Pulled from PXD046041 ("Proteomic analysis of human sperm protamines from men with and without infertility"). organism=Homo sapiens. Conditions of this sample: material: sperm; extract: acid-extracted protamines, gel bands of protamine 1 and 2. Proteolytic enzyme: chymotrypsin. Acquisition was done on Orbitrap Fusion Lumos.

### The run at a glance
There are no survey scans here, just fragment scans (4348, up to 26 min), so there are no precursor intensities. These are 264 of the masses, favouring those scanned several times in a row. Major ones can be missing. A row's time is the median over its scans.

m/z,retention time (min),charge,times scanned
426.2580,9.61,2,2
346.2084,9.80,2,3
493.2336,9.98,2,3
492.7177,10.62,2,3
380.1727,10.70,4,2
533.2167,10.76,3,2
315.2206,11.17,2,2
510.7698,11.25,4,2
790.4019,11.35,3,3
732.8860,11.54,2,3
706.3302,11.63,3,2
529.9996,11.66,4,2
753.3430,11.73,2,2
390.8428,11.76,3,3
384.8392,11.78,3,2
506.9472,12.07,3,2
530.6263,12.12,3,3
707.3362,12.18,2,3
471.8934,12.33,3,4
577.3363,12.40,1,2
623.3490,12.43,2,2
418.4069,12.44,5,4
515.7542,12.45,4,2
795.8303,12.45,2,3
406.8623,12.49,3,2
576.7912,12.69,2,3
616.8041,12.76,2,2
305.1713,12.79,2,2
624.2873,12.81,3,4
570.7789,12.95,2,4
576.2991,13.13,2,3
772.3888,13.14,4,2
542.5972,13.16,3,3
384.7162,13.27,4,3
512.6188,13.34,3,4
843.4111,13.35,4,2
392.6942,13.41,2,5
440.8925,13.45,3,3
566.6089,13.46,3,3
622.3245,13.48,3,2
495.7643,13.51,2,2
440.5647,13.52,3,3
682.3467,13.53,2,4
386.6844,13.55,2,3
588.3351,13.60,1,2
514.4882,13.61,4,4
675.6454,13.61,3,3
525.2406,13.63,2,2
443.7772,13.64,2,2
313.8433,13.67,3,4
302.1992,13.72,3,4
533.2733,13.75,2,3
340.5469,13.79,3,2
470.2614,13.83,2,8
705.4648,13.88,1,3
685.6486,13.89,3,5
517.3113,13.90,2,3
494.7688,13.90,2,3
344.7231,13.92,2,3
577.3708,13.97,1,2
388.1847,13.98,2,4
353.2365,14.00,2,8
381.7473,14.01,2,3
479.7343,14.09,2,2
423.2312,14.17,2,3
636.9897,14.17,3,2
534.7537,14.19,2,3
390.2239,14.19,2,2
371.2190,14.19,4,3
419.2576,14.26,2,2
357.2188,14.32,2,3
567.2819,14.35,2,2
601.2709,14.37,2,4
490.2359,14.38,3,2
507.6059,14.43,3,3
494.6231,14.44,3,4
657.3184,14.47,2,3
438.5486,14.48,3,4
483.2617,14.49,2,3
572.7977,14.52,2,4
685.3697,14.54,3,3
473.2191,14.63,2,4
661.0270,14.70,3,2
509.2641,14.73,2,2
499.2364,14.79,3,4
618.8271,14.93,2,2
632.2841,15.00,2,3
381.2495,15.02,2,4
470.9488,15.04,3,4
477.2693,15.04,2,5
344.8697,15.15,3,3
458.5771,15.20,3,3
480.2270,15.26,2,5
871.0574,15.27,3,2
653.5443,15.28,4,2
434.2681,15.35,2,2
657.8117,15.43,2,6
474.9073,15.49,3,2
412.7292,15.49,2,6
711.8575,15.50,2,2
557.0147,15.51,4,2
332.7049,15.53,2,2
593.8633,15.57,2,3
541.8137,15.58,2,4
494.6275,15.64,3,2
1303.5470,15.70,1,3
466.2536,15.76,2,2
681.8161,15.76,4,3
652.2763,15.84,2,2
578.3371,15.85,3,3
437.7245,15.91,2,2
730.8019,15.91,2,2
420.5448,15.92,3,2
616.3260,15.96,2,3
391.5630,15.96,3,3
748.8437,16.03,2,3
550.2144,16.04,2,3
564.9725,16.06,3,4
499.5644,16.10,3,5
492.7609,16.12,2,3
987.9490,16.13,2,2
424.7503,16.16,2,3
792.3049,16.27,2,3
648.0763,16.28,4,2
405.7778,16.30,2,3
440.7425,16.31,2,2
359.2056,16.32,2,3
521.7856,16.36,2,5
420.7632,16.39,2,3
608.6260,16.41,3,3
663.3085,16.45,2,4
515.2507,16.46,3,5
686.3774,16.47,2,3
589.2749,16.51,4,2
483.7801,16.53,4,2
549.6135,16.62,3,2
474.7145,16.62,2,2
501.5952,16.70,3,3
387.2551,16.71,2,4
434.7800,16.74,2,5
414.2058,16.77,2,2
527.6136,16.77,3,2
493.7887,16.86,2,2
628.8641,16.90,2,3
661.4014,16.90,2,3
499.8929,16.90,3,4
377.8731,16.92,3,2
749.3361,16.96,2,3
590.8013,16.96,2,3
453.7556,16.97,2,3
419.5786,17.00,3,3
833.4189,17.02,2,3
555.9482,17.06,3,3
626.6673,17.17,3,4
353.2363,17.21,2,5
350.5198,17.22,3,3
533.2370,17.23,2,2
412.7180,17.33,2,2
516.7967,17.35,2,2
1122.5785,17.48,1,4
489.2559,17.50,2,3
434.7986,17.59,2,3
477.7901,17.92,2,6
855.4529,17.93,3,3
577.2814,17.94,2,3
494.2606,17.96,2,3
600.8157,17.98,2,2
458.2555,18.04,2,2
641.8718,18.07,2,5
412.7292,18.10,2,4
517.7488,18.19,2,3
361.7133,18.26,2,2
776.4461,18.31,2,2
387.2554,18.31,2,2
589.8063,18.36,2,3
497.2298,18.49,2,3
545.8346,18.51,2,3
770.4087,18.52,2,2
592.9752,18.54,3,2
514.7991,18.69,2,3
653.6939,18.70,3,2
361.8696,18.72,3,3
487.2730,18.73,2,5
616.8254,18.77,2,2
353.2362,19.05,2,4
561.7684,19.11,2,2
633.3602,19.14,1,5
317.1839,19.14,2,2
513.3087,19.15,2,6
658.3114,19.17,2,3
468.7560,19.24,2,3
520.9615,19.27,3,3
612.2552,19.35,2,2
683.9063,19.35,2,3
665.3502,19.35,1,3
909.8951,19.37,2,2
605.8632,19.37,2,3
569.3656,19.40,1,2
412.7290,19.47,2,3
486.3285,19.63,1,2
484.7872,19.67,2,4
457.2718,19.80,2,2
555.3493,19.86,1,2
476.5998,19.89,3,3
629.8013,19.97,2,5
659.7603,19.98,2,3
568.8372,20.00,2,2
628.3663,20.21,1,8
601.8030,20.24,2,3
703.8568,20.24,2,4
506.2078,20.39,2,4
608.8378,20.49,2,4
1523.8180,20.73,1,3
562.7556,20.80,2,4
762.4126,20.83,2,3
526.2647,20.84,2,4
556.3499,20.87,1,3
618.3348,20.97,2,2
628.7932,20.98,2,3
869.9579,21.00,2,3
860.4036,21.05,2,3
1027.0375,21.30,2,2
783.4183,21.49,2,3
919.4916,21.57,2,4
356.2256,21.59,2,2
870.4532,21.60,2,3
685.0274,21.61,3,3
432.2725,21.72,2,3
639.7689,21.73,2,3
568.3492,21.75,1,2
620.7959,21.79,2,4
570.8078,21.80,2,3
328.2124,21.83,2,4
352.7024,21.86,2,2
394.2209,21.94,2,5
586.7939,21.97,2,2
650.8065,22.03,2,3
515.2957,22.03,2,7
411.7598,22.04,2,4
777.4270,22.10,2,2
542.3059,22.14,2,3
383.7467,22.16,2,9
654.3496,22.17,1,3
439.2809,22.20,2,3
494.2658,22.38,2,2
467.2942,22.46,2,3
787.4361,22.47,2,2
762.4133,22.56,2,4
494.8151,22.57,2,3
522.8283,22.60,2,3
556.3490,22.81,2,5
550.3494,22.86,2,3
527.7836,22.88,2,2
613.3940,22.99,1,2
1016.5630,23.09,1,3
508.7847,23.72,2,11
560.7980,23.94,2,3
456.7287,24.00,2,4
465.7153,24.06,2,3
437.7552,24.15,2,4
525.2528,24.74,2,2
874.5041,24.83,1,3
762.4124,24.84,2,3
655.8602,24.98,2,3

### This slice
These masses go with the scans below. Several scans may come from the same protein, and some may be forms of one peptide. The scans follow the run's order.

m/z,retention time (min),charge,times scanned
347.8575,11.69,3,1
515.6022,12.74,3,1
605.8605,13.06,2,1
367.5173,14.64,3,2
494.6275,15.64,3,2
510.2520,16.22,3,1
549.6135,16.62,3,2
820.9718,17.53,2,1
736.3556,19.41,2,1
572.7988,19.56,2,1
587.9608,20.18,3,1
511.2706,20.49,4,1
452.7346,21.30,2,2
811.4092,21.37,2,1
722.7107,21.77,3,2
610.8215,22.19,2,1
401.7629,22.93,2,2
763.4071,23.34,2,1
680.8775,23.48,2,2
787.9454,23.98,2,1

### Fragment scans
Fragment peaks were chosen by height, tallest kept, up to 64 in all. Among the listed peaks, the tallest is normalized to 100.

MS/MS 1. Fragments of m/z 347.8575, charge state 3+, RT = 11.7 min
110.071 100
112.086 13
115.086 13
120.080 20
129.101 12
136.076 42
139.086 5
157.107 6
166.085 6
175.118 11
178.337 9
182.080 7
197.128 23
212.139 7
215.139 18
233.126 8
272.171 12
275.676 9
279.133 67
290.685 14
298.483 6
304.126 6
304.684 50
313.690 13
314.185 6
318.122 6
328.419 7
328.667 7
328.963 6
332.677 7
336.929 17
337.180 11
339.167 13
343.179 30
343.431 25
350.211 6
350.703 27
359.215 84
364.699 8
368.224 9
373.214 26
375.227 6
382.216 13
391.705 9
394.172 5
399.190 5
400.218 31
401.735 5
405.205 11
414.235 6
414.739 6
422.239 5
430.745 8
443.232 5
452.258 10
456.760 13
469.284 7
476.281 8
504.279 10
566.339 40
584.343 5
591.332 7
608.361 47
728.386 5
Proposed peptide: EIARRHPY
Probability: 0.99
Identified fragments:
182.080,y1
279.133,y2
728.386,y5
364.699,y5(2+)
400.218,y6(2+)
456.760,y7(2+)
313.690,b5(2+)
382.216,b6(2+)
430.745,b7(2+)
391.705,y6-NH3(2+)
452.258,b4-H2O
608.361,b5-H2O
304.684,b5-H2O(2+)
373.214,b6-H2O(2+)
215.139,a2
110.071,immonium H
112.086,immonium R-NH3
136.076,immonium Y

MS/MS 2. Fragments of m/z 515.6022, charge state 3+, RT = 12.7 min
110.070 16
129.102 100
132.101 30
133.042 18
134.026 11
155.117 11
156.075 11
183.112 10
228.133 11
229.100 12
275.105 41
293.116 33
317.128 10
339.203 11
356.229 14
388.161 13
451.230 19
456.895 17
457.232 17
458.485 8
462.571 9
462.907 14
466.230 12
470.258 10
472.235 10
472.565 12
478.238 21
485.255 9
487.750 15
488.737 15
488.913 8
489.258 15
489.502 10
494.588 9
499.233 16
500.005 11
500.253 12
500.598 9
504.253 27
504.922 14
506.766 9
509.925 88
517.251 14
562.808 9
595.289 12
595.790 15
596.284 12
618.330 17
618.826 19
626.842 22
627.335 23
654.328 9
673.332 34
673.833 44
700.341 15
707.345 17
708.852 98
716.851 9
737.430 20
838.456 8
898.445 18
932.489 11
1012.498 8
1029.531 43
Proposed peptide: KAGVC(+57.02)PPKKSAQ(+0.98)C(+57.02)L
Probability: 0.90
Identified fragments:
132.101,y1
707.345,y6
932.489,y8
1029.531,y9
595.289,y10(2+)
673.332,y12(2+)
708.852,y13(2+)
356.229,b4
838.456,b8
562.808,b11(2+)
627.335,b12(2+)
1012.498,y9-NH3
506.766,y9-NH3(2+)
700.341,y13-NH3(2+)
183.112,b2-NH3
339.203,b4-NH3
499.233,b5-NH3
596.284,b6-NH3
618.330,b12-H2O(2+)
618.826,b12-NH3(2+)
509.925,precursor-NH3(3+)
228.133,int AGV
317.128,int GVC(+57.02)
388.161,int AGVC(+57.02)
133.042,immonium C(cam)
595.790,y10(2+) iso1
673.833,y12(2+) iso1

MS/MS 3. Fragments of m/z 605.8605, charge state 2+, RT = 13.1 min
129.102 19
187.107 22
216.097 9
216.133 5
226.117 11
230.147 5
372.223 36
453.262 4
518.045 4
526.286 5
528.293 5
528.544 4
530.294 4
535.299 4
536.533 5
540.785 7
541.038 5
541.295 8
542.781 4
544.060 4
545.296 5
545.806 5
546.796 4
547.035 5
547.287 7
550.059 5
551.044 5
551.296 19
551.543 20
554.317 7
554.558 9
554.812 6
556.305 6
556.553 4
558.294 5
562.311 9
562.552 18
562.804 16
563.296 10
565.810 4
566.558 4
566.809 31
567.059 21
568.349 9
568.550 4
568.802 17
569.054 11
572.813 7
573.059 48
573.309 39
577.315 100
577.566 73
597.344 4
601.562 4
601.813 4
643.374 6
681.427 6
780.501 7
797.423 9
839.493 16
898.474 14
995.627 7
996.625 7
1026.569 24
Proposed peptide: SQSKVLPVPQK
Probability: 0.50
Alternatives: other, 0.50
Identified fragments:
372.223,y3
568.349,y5
681.427,y6
780.501,y7
995.627,y9
216.097,b2
530.294,b5
643.374,b6
839.493,b8
129.102,y1-H2O
597.344,precursor-NH3(2+)
996.625,y9 iso1

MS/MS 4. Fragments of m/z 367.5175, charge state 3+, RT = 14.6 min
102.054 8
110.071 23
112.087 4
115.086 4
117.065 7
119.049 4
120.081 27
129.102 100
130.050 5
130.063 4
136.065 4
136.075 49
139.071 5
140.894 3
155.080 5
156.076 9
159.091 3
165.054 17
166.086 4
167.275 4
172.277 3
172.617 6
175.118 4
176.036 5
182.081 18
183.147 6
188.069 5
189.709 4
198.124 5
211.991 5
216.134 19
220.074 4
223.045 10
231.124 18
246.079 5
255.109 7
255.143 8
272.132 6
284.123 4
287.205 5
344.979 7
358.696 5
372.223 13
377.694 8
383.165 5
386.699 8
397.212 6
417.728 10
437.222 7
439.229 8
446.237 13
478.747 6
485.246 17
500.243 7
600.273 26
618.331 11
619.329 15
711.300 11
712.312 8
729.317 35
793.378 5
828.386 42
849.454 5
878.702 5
Proposed peptide: GSKVEDRFY
Probability: 0.99
Identified fragments:
182.081,y1
485.246,y3
600.273,y4
729.317,y5
828.386,y6
478.747,y7(2+)
372.223,b4
386.699,b7(2+)
711.300,y5-H2O
255.143,b3-H2O
377.694,b7-H2O(2+)
117.065,a2
500.243,int VEDR
102.054,immonium E
112.087,immonium R-NH3
120.081,immonium F
136.075,immonium Y

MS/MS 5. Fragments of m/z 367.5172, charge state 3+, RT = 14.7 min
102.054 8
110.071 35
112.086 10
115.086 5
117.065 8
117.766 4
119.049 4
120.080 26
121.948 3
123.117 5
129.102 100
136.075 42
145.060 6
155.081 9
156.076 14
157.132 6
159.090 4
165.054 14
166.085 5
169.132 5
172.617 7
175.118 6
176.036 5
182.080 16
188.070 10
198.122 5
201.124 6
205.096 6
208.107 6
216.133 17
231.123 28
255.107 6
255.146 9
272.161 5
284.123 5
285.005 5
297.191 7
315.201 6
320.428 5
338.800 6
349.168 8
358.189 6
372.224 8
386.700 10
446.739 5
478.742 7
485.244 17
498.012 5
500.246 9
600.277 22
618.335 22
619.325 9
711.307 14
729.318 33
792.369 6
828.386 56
The same precursor as scan 4 and at about the same time. Shared peaks include scan 4's b4, b7(2+), y1, y3, y4, y5, y6 and y7(2+).
Proposed peptide: GSKVEDRFY
Probability: 0.99
Identified fragments:
182.080,y1
485.244,y3
600.277,y4
729.318,y5
828.386,y6
478.742,y7(2+)
145.060,b2
372.224,b4
386.700,b7(2+)
711.307,y5-H2O
255.146,b3-H2O
117.065,a2
297.191,int SKV-H2O
315.201,int SKV
500.246,int VEDR
102.054,immonium E
112.086,immonium R-NH3
120.080,immonium F
136.075,immonium Y

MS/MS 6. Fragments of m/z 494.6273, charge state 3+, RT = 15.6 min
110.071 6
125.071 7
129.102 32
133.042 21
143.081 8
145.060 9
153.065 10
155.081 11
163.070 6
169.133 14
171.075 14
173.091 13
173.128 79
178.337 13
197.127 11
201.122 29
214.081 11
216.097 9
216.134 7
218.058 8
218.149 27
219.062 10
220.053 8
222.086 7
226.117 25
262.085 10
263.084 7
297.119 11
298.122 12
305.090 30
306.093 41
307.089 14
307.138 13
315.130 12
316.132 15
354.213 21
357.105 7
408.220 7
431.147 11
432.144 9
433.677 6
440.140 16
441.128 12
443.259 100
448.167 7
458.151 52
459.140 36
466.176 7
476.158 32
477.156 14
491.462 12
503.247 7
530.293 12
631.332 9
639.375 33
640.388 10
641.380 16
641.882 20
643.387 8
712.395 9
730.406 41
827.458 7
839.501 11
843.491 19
Proposed peptide: SLSQSKVLPVPQKA
Probability: 0.99
Identified fragments:
218.149,y2
443.259,y4
639.375,y6
641.380,y12(2+)
201.122,b2
503.247,b5
631.332,b6
730.406,b7
843.491,b8
712.395,b7-H2O
173.128,a2
354.213,int PQK
641.882,y12(2+) iso1

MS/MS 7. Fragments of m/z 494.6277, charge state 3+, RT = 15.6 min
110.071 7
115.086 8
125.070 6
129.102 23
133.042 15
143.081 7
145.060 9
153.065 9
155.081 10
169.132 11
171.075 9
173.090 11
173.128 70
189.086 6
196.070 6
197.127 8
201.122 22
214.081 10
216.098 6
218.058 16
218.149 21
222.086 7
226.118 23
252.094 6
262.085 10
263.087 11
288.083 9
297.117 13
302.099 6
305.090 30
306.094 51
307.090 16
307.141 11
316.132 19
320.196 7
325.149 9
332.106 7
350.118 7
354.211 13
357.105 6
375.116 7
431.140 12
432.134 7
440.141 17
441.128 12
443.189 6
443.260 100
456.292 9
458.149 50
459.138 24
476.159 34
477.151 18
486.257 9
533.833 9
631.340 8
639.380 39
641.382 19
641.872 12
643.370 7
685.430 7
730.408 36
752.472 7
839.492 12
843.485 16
Same precursor as scan 6 and at about the same time. The peaks in common include that scan's b2, b6, b7, b8, y2, y4, y6 and y12(2+).
Proposed peptide: SLSQSKVLPVPQKA
Probability: 0.99
Identified fragments:
218.149,y2
443.260,y4
639.380,y6
320.196,y6(2+)
752.472,y7
533.833,y10(2+)
641.382,y12(2+)
201.122,b2
631.340,b6
730.408,b7
843.485,b8
173.128,a2
354.211,int PQK

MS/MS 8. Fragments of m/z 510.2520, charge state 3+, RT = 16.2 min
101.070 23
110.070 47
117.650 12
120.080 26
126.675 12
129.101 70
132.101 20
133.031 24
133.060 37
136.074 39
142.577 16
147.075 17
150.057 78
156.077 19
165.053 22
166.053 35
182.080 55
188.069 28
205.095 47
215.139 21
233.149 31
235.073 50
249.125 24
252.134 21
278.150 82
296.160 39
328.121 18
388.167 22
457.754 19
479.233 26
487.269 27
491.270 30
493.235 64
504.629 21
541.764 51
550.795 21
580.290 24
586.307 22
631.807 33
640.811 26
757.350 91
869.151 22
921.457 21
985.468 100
Proposed peptide: M(+15.99)HQPHQPLPPTVM
Probability: 0.75
Alternatives: MH(+15.99)QPHQPLPPTVM, 0.05; MHQPH(+15.99)QPLPPTVM, 0.05; other, 0.15
Identified fragments for the leading candidate:
150.057,y1
249.125,y2
388.167,b6(2+)
985.468,b8
493.235,b8(2+)
541.764,b9(2+)
640.811,b11(2+)
631.807,b11-H2O(2+)
278.150,int PPT-H2O
296.160,int PPT
101.070,immonium Q
110.070,immonium H

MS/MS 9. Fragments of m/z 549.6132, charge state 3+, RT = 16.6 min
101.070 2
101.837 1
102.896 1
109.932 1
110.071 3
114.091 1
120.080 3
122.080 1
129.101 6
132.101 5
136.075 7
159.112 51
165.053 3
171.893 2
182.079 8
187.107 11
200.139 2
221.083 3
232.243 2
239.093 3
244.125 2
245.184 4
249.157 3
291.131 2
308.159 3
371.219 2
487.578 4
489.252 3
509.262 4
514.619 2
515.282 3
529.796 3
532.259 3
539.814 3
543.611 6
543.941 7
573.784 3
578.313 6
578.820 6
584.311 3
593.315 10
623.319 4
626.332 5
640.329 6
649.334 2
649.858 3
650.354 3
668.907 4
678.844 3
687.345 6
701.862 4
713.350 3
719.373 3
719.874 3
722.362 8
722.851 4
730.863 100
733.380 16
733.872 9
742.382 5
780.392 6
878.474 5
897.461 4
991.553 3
Proposed peptide: SVSQVERSLREGHY
Probability: 0.99
Identified fragments:
182.079,y1
509.262,y8(2+)
573.784,y9(2+)
623.319,y10(2+)
687.345,y11(2+)
730.863,y12(2+)
487.578,y12(3+)
780.392,y13(2+)
187.107,b2
733.380,b13(2+)
159.112,a2
543.611,precursor-H2O(3+)
543.941,precursor-NH3(3+)
101.070,immonium Q
110.071,immonium H
136.075,immonium Y

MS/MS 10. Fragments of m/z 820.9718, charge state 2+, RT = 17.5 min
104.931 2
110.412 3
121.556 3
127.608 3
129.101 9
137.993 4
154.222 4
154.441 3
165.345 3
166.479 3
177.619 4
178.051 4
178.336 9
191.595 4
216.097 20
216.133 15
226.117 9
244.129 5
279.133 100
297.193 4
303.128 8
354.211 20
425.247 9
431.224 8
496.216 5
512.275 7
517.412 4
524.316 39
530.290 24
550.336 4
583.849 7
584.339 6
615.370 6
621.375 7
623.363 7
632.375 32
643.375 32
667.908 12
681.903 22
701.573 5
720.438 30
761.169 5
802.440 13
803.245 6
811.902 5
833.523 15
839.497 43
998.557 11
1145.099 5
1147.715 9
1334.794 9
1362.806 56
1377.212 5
Proposed peptide: SQSKVLPVPQKAVPY
Probability: 0.99
Identified fragments:
279.133,y2
802.440,y7
998.557,y9
216.097,b2
303.128,b3
431.224,b4
530.290,b5
643.375,b6
839.497,b8
632.375,b12(2+)
1362.806,b13
681.903,b13(2+)
512.275,b5-H2O
623.363,b12-H2O(2+)
216.133,int SK
226.117,int PQ
354.211,int PQK
425.247,int PQKA
524.316,int PQKAV
550.336,int PVPQK

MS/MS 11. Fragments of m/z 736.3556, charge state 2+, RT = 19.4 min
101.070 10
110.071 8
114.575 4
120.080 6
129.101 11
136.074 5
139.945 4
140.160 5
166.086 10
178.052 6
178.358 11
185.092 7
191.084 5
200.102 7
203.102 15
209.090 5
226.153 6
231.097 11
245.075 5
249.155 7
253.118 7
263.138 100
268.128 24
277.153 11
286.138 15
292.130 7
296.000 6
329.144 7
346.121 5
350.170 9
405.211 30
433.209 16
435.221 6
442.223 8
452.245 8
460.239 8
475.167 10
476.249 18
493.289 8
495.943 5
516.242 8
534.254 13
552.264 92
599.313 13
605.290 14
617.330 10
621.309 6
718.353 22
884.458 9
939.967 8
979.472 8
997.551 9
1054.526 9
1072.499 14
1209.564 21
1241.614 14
Proposed peptide: TEDELQDKIHPF
Probability: 0.99
Identified fragments:
166.086,y1
263.138,y2
884.458,y7
997.551,y8
1241.614,y10
621.309,y10(2+)
231.097,b2
346.121,b3
475.167,b4
1072.499,b9
1209.564,b10
605.290,b10(2+)
203.102,a2
101.070,immonium Q
110.071,immonium H
120.080,immonium F

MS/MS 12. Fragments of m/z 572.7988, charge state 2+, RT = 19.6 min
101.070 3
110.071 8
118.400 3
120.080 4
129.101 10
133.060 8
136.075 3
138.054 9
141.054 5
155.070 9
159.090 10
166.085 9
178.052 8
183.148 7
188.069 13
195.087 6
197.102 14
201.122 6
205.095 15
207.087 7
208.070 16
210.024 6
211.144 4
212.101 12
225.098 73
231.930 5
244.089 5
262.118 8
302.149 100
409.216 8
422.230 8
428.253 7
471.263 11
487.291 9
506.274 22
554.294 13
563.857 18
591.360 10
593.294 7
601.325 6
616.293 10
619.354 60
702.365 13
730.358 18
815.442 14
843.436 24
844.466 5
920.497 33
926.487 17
Proposed peptide: SHPISAHLPW
Probability: 0.99
Identified fragments:
205.095,y1
302.149,y2
920.497,y8
225.098,b2
593.294,b6
730.358,b7
843.436,b8
422.230,b8(2+)
207.087,b2-H2O
197.102,a2
702.365,a7
183.148,int PI-CO
201.122,int IS
211.144,int PI
409.216,int ISAH
619.354,int PISAHL
110.071,immonium H
159.090,immonium W

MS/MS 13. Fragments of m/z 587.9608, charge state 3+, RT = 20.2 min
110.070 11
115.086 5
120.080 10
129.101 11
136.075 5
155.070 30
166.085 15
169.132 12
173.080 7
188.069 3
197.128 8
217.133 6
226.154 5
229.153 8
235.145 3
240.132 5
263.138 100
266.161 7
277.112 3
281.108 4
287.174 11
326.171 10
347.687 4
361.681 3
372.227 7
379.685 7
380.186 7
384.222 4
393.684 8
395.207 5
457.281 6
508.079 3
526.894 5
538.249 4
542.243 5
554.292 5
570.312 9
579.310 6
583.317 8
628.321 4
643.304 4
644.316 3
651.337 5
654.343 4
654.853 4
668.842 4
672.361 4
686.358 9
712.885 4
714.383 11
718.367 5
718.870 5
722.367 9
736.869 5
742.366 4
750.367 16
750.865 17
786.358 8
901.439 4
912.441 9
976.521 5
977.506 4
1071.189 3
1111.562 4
Proposed peptide: HKEM(+15.99)PFPKYPVEPF
Probability: 0.90
Identified fragments:
166.085,y1
263.138,y2
976.521,y8
266.161,b2
395.207,b3
542.243,b4
786.358,b6
393.684,b6(2+)
750.367,b12(2+)
722.367,b6-CH4SO
326.171,int PVE
714.383,int PKYPVE
110.070,immonium H
120.080,immonium F
136.075,immonium Y
750.865,b12(2+) iso1

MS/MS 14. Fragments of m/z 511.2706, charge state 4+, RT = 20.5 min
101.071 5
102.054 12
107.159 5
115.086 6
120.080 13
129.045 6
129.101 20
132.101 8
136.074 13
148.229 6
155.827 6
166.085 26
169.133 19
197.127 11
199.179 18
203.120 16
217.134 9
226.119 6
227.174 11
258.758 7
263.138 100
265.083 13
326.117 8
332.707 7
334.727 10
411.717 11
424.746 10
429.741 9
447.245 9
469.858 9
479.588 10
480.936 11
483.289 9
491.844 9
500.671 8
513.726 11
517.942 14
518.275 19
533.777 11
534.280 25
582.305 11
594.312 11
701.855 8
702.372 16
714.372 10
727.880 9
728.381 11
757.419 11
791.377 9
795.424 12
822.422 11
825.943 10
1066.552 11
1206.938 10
Relative to scan 13, this peptide measures about 280.19 Da heavier. Shared peaks include that scan's y1 and y2. Shifted by that mass, divided by the ion's charge: scan 13's b4 to 822.422 (b7 here), b6 to 1066.552 (b9 here), b6(2+) to 533.777 (b9(2+) here).
Proposed peptide: APKHKEMPFPKYPVEPF
Probability: 0.99
Identified fragments:
166.085,y1
263.138,y2
822.422,b7
411.717,b7(2+)
1066.552,b9
533.777,b9(2+)
582.305,b10(2+)
727.880,b12(2+)
517.942,b13(3+)
825.943,b14(2+)
102.054,immonium E
120.080,immonium F
136.074,immonium Y
518.275,b13(3+) iso1
728.381,b12(2+) iso1

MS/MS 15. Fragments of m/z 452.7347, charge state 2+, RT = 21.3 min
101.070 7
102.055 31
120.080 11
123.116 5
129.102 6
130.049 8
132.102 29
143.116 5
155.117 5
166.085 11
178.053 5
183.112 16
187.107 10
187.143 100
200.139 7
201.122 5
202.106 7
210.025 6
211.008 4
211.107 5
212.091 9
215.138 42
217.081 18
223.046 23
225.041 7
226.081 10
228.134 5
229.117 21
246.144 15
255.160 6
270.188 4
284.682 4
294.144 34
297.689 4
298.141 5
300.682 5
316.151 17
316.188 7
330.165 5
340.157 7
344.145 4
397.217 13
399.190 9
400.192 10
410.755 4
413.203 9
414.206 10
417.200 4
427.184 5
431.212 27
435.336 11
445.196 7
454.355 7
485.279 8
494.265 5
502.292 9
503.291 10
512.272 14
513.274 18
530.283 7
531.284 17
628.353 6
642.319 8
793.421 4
Proposed peptide: TLTDVENL
Probability: 0.99
Identified fragments:
132.102,y1
246.144,y2
215.138,b2
316.188,b3
431.212,b4
530.283,b5
228.134,y2-H2O
229.117,y2-NH3
413.203,b4-H2O
512.272,b5-H2O
187.143,a2
298.141,int TDV-H2O
316.151,int TDV
330.165,int LTD
344.145,int DVE
102.055,immonium E

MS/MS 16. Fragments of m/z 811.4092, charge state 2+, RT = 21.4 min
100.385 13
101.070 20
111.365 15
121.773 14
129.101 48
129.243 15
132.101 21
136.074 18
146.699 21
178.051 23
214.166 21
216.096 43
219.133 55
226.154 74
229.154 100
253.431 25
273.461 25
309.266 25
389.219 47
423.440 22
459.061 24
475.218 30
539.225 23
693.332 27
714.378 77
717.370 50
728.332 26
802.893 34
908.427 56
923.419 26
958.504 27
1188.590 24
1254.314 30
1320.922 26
Proposed peptide: PKYPVEPFTESQSL
Probability: 0.99
Identified fragments:
132.101,y1
219.133,y2
908.427,y8
226.154,b2
389.219,b3
714.378,b6
958.504,b8
1188.590,b10
693.332,b12-H2O(2+)
802.893,precursor-NH3(2+)
216.096,int SQ
475.218,int EPFT
101.070,immonium Q
136.074,immonium Y

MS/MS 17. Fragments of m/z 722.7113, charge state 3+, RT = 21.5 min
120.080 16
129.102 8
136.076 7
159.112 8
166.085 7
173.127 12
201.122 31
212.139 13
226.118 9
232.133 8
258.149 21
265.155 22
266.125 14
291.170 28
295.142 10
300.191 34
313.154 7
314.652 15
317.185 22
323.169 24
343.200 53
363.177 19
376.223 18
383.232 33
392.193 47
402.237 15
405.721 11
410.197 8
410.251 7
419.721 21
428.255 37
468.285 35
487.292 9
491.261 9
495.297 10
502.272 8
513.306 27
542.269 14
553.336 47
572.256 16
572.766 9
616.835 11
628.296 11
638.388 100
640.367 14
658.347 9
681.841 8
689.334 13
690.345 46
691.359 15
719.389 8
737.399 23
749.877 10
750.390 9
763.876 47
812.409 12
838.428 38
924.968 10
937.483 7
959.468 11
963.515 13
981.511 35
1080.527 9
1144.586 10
Proposed peptide: HQPHQPLPPTVM(+15.99)FPPQSVL
Probability: 0.98
Identified fragments:
640.367,y6
266.125,b2
363.177,b3
628.296,b5
314.652,b5(2+)
838.428,b7
419.721,b7(2+)
616.835,b11(2+)
690.345,b12(2+)
763.876,b13(2+)
812.409,b14(2+)
924.968,b16(2+)
300.191,y3-H2O
428.255,y4-H2O
681.841,b12-NH3(2+)
959.468,b17-H2O(2+)
323.169,int PPQ
689.334,int PPTVM(+15.99)F
120.080,immonium F

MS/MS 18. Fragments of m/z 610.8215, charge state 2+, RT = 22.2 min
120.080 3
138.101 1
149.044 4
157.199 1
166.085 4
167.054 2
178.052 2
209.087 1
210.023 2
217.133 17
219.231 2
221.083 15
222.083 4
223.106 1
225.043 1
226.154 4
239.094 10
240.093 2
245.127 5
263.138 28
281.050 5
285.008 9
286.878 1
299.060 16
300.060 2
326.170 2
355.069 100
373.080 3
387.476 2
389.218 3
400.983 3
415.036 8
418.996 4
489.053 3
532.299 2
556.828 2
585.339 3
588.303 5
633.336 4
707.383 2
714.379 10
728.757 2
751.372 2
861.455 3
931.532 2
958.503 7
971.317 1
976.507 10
Relative to scan 14, the neutral mass is about 821.42 Da lighter. Recurring here: that scan's y1 and y2. Shifted by that mass: scan 14's b9 to 245.127 (b2 here).
Proposed peptide: PFPKYPVEPF
Probability: 0.99
Identified fragments:
166.085,y1
263.138,y2
588.303,y5
751.372,y6
976.507,y8
245.127,b2
633.336,b5
958.503,b8
861.455,y7-H2O
217.133,a2
326.170,int PVE
389.218,int PKY
585.339,int PKYPV
714.379,int PKYPVE
120.080,immonium F

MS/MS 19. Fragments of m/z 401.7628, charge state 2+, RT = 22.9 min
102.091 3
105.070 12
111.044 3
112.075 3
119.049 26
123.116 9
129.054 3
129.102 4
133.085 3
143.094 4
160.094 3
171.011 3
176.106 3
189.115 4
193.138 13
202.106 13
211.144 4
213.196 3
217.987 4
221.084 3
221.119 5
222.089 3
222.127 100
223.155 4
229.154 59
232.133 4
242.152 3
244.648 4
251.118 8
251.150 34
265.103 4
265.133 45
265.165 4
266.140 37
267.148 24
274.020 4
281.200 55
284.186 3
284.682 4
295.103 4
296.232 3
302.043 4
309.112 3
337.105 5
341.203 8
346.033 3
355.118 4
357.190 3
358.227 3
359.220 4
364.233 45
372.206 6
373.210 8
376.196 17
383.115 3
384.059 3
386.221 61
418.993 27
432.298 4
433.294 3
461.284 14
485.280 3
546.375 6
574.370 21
Proposed peptide: LHLPLPL
Probability: 0.85
Alternatives: other, 0.15
Identified fragments:
229.154,y2
251.150,b2
364.233,b3
461.284,b4
574.370,b5
211.144,y2-H2O
223.155,a2
433.294,a4
546.375,a5

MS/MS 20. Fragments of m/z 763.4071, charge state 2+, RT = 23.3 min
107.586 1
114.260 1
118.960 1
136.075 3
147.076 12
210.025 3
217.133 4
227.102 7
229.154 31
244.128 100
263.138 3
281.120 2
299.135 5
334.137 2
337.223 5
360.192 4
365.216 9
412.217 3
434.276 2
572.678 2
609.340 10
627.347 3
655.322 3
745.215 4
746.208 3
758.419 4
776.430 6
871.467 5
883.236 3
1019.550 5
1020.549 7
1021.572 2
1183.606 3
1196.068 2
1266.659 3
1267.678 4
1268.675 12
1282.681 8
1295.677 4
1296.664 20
Proposed peptide: VYPFPGPIPNSLPQ
Probability: 0.90
Identified fragments:
147.076,y1
244.128,y2
1019.550,y10
263.138,b2
360.192,b3
871.467,b8
1282.681,b12
227.102,y2-NH3
299.135,int PNS
365.216,int PGPI
412.217,int IPNS
609.340,int PFPGPI
136.075,immonium Y

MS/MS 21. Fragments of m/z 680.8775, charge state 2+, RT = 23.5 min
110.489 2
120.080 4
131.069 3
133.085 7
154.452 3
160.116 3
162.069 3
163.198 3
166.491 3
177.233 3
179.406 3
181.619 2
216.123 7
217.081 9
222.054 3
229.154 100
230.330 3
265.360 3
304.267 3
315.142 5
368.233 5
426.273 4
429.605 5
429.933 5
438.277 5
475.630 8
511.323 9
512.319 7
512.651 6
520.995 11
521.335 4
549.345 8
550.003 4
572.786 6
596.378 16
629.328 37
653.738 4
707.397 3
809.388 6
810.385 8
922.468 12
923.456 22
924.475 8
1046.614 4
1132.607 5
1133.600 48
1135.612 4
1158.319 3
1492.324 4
Proposed peptide: TDVENLHLPLPL
Probability: 0.50
Alternatives: other, 0.50
Identified fragments:
229.154,y2
217.081,b2
809.388,b7
922.468,b8
1132.607,b10

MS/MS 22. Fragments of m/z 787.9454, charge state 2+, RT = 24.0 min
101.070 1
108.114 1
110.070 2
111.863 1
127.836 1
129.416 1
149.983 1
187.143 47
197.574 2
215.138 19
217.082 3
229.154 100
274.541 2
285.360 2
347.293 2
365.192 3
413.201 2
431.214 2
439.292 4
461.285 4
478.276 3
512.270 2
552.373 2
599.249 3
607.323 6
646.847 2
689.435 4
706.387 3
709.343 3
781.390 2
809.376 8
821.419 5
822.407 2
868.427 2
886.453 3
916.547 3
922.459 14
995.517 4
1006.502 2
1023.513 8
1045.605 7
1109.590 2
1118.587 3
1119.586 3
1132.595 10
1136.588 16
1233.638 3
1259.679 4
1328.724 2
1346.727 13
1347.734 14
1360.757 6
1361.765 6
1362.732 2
Against scan 15, this peptide measures about 670.42 Da heavier. Recurring here: scan 15's b2 and b4. Shifted by that mass: scan 15's y2 to 916.547 (y8 here).
Proposed peptide: TLTDVENLHLPLPL
Probability: 0.99
Identified fragments:
229.154,y2
439.292,y4
552.373,y5
689.435,y6
916.547,y8
1045.605,y9
1259.679,y11
1360.757,y12
215.138,b2
431.214,b4
886.453,b8
1023.513,b9
1136.588,b10
1233.638,b11
1346.727,b12
413.201,b4-H2O
512.270,b5-H2O
868.427,b8-H2O
1006.502,b9-NH3
1118.587,b10-H2O
1119.586,b10-NH3
1328.724,b12-H2O
187.143,a2
995.517,a9
217.082,int TD
365.192,int NLH
461.285,int LHLP
478.276,int NLHL
110.070,immonium H
1347.734,b12 iso1
1361.765,y12 iso1

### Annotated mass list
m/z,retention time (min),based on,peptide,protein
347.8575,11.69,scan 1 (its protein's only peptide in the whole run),EIARRHPY,ALB (rests on one peptide)
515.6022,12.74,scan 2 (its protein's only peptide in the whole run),KAGVC(+57.02)PPKKSAQ(+0.98)C(+57.02)L,SLPI (rests on one peptide)
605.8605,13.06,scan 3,SQSKVLPVPQK (uncertain),"CSN2 of Bos taurus, a contaminant, if the peptide is right"
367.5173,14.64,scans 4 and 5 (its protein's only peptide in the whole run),GSKVEDRFY,SPA17 (rests on one peptide)
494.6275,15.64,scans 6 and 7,SLSQSKVLPVPQKA,"CSN2 of Bos taurus, a contaminant"
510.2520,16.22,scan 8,M(+15.99)HQPHQPLPPTVM (site uncertain),"CSN2 of Bos taurus, a contaminant"
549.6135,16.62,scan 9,SVSQVERSLREGHY,H2AB2 (or a close relative)
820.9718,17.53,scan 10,SQSKVLPVPQKAVPY,"CSN2 of Bos taurus, a contaminant"
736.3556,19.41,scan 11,TEDELQDKIHPF,"CSN2 of Bos taurus, a contaminant"
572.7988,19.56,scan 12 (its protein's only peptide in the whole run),SHPISAHLPW,ACR (rests on one peptide)
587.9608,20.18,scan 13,HKEM(+15.99)PFPKYPVEPF,"CSN2 of Bos taurus, a contaminant"
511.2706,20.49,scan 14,APKHKEMPFPKYPVEPF,"CSN2 of Bos taurus, a contaminant"
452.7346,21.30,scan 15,TLTDVENL,"CSN2 of Bos taurus, a contaminant"
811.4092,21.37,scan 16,PKYPVEPFTESQSL,"CSN2 of Bos taurus, a contaminant"
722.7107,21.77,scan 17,HQPHQPLPPTVM(+15.99)FPPQSVL,"CSN2 of Bos taurus, a contaminant"
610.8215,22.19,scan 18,PFPKYPVEPF,"CSN2 of Bos taurus, a contaminant"
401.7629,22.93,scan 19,LHLPLPL,"CSN2 of Bos taurus, a contaminant"
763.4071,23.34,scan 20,VYPFPGPIPNSLPQ,"CSN2 of Bos taurus, a contaminant"
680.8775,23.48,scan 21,TDVENLHLPLPL (only a guess),"CSN2 of Bos taurus, a contaminant, if the peptide is right"
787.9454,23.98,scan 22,TLTDVENLHLPLPL,"CSN2 of Bos taurus, a contaminant"

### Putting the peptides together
- Scans 6, 7, 8, 10, 11, 13, 14, 15, 16, 17, 18, 19, 20 and 22: 13 peptides of Beta-casein (CSN2, P02666, Bos taurus), a common contaminant. These scans cover residues 56-67, 74-87, 118-154 and 159-195 of its 224 residues. Scans 3 and 21 may belong here too.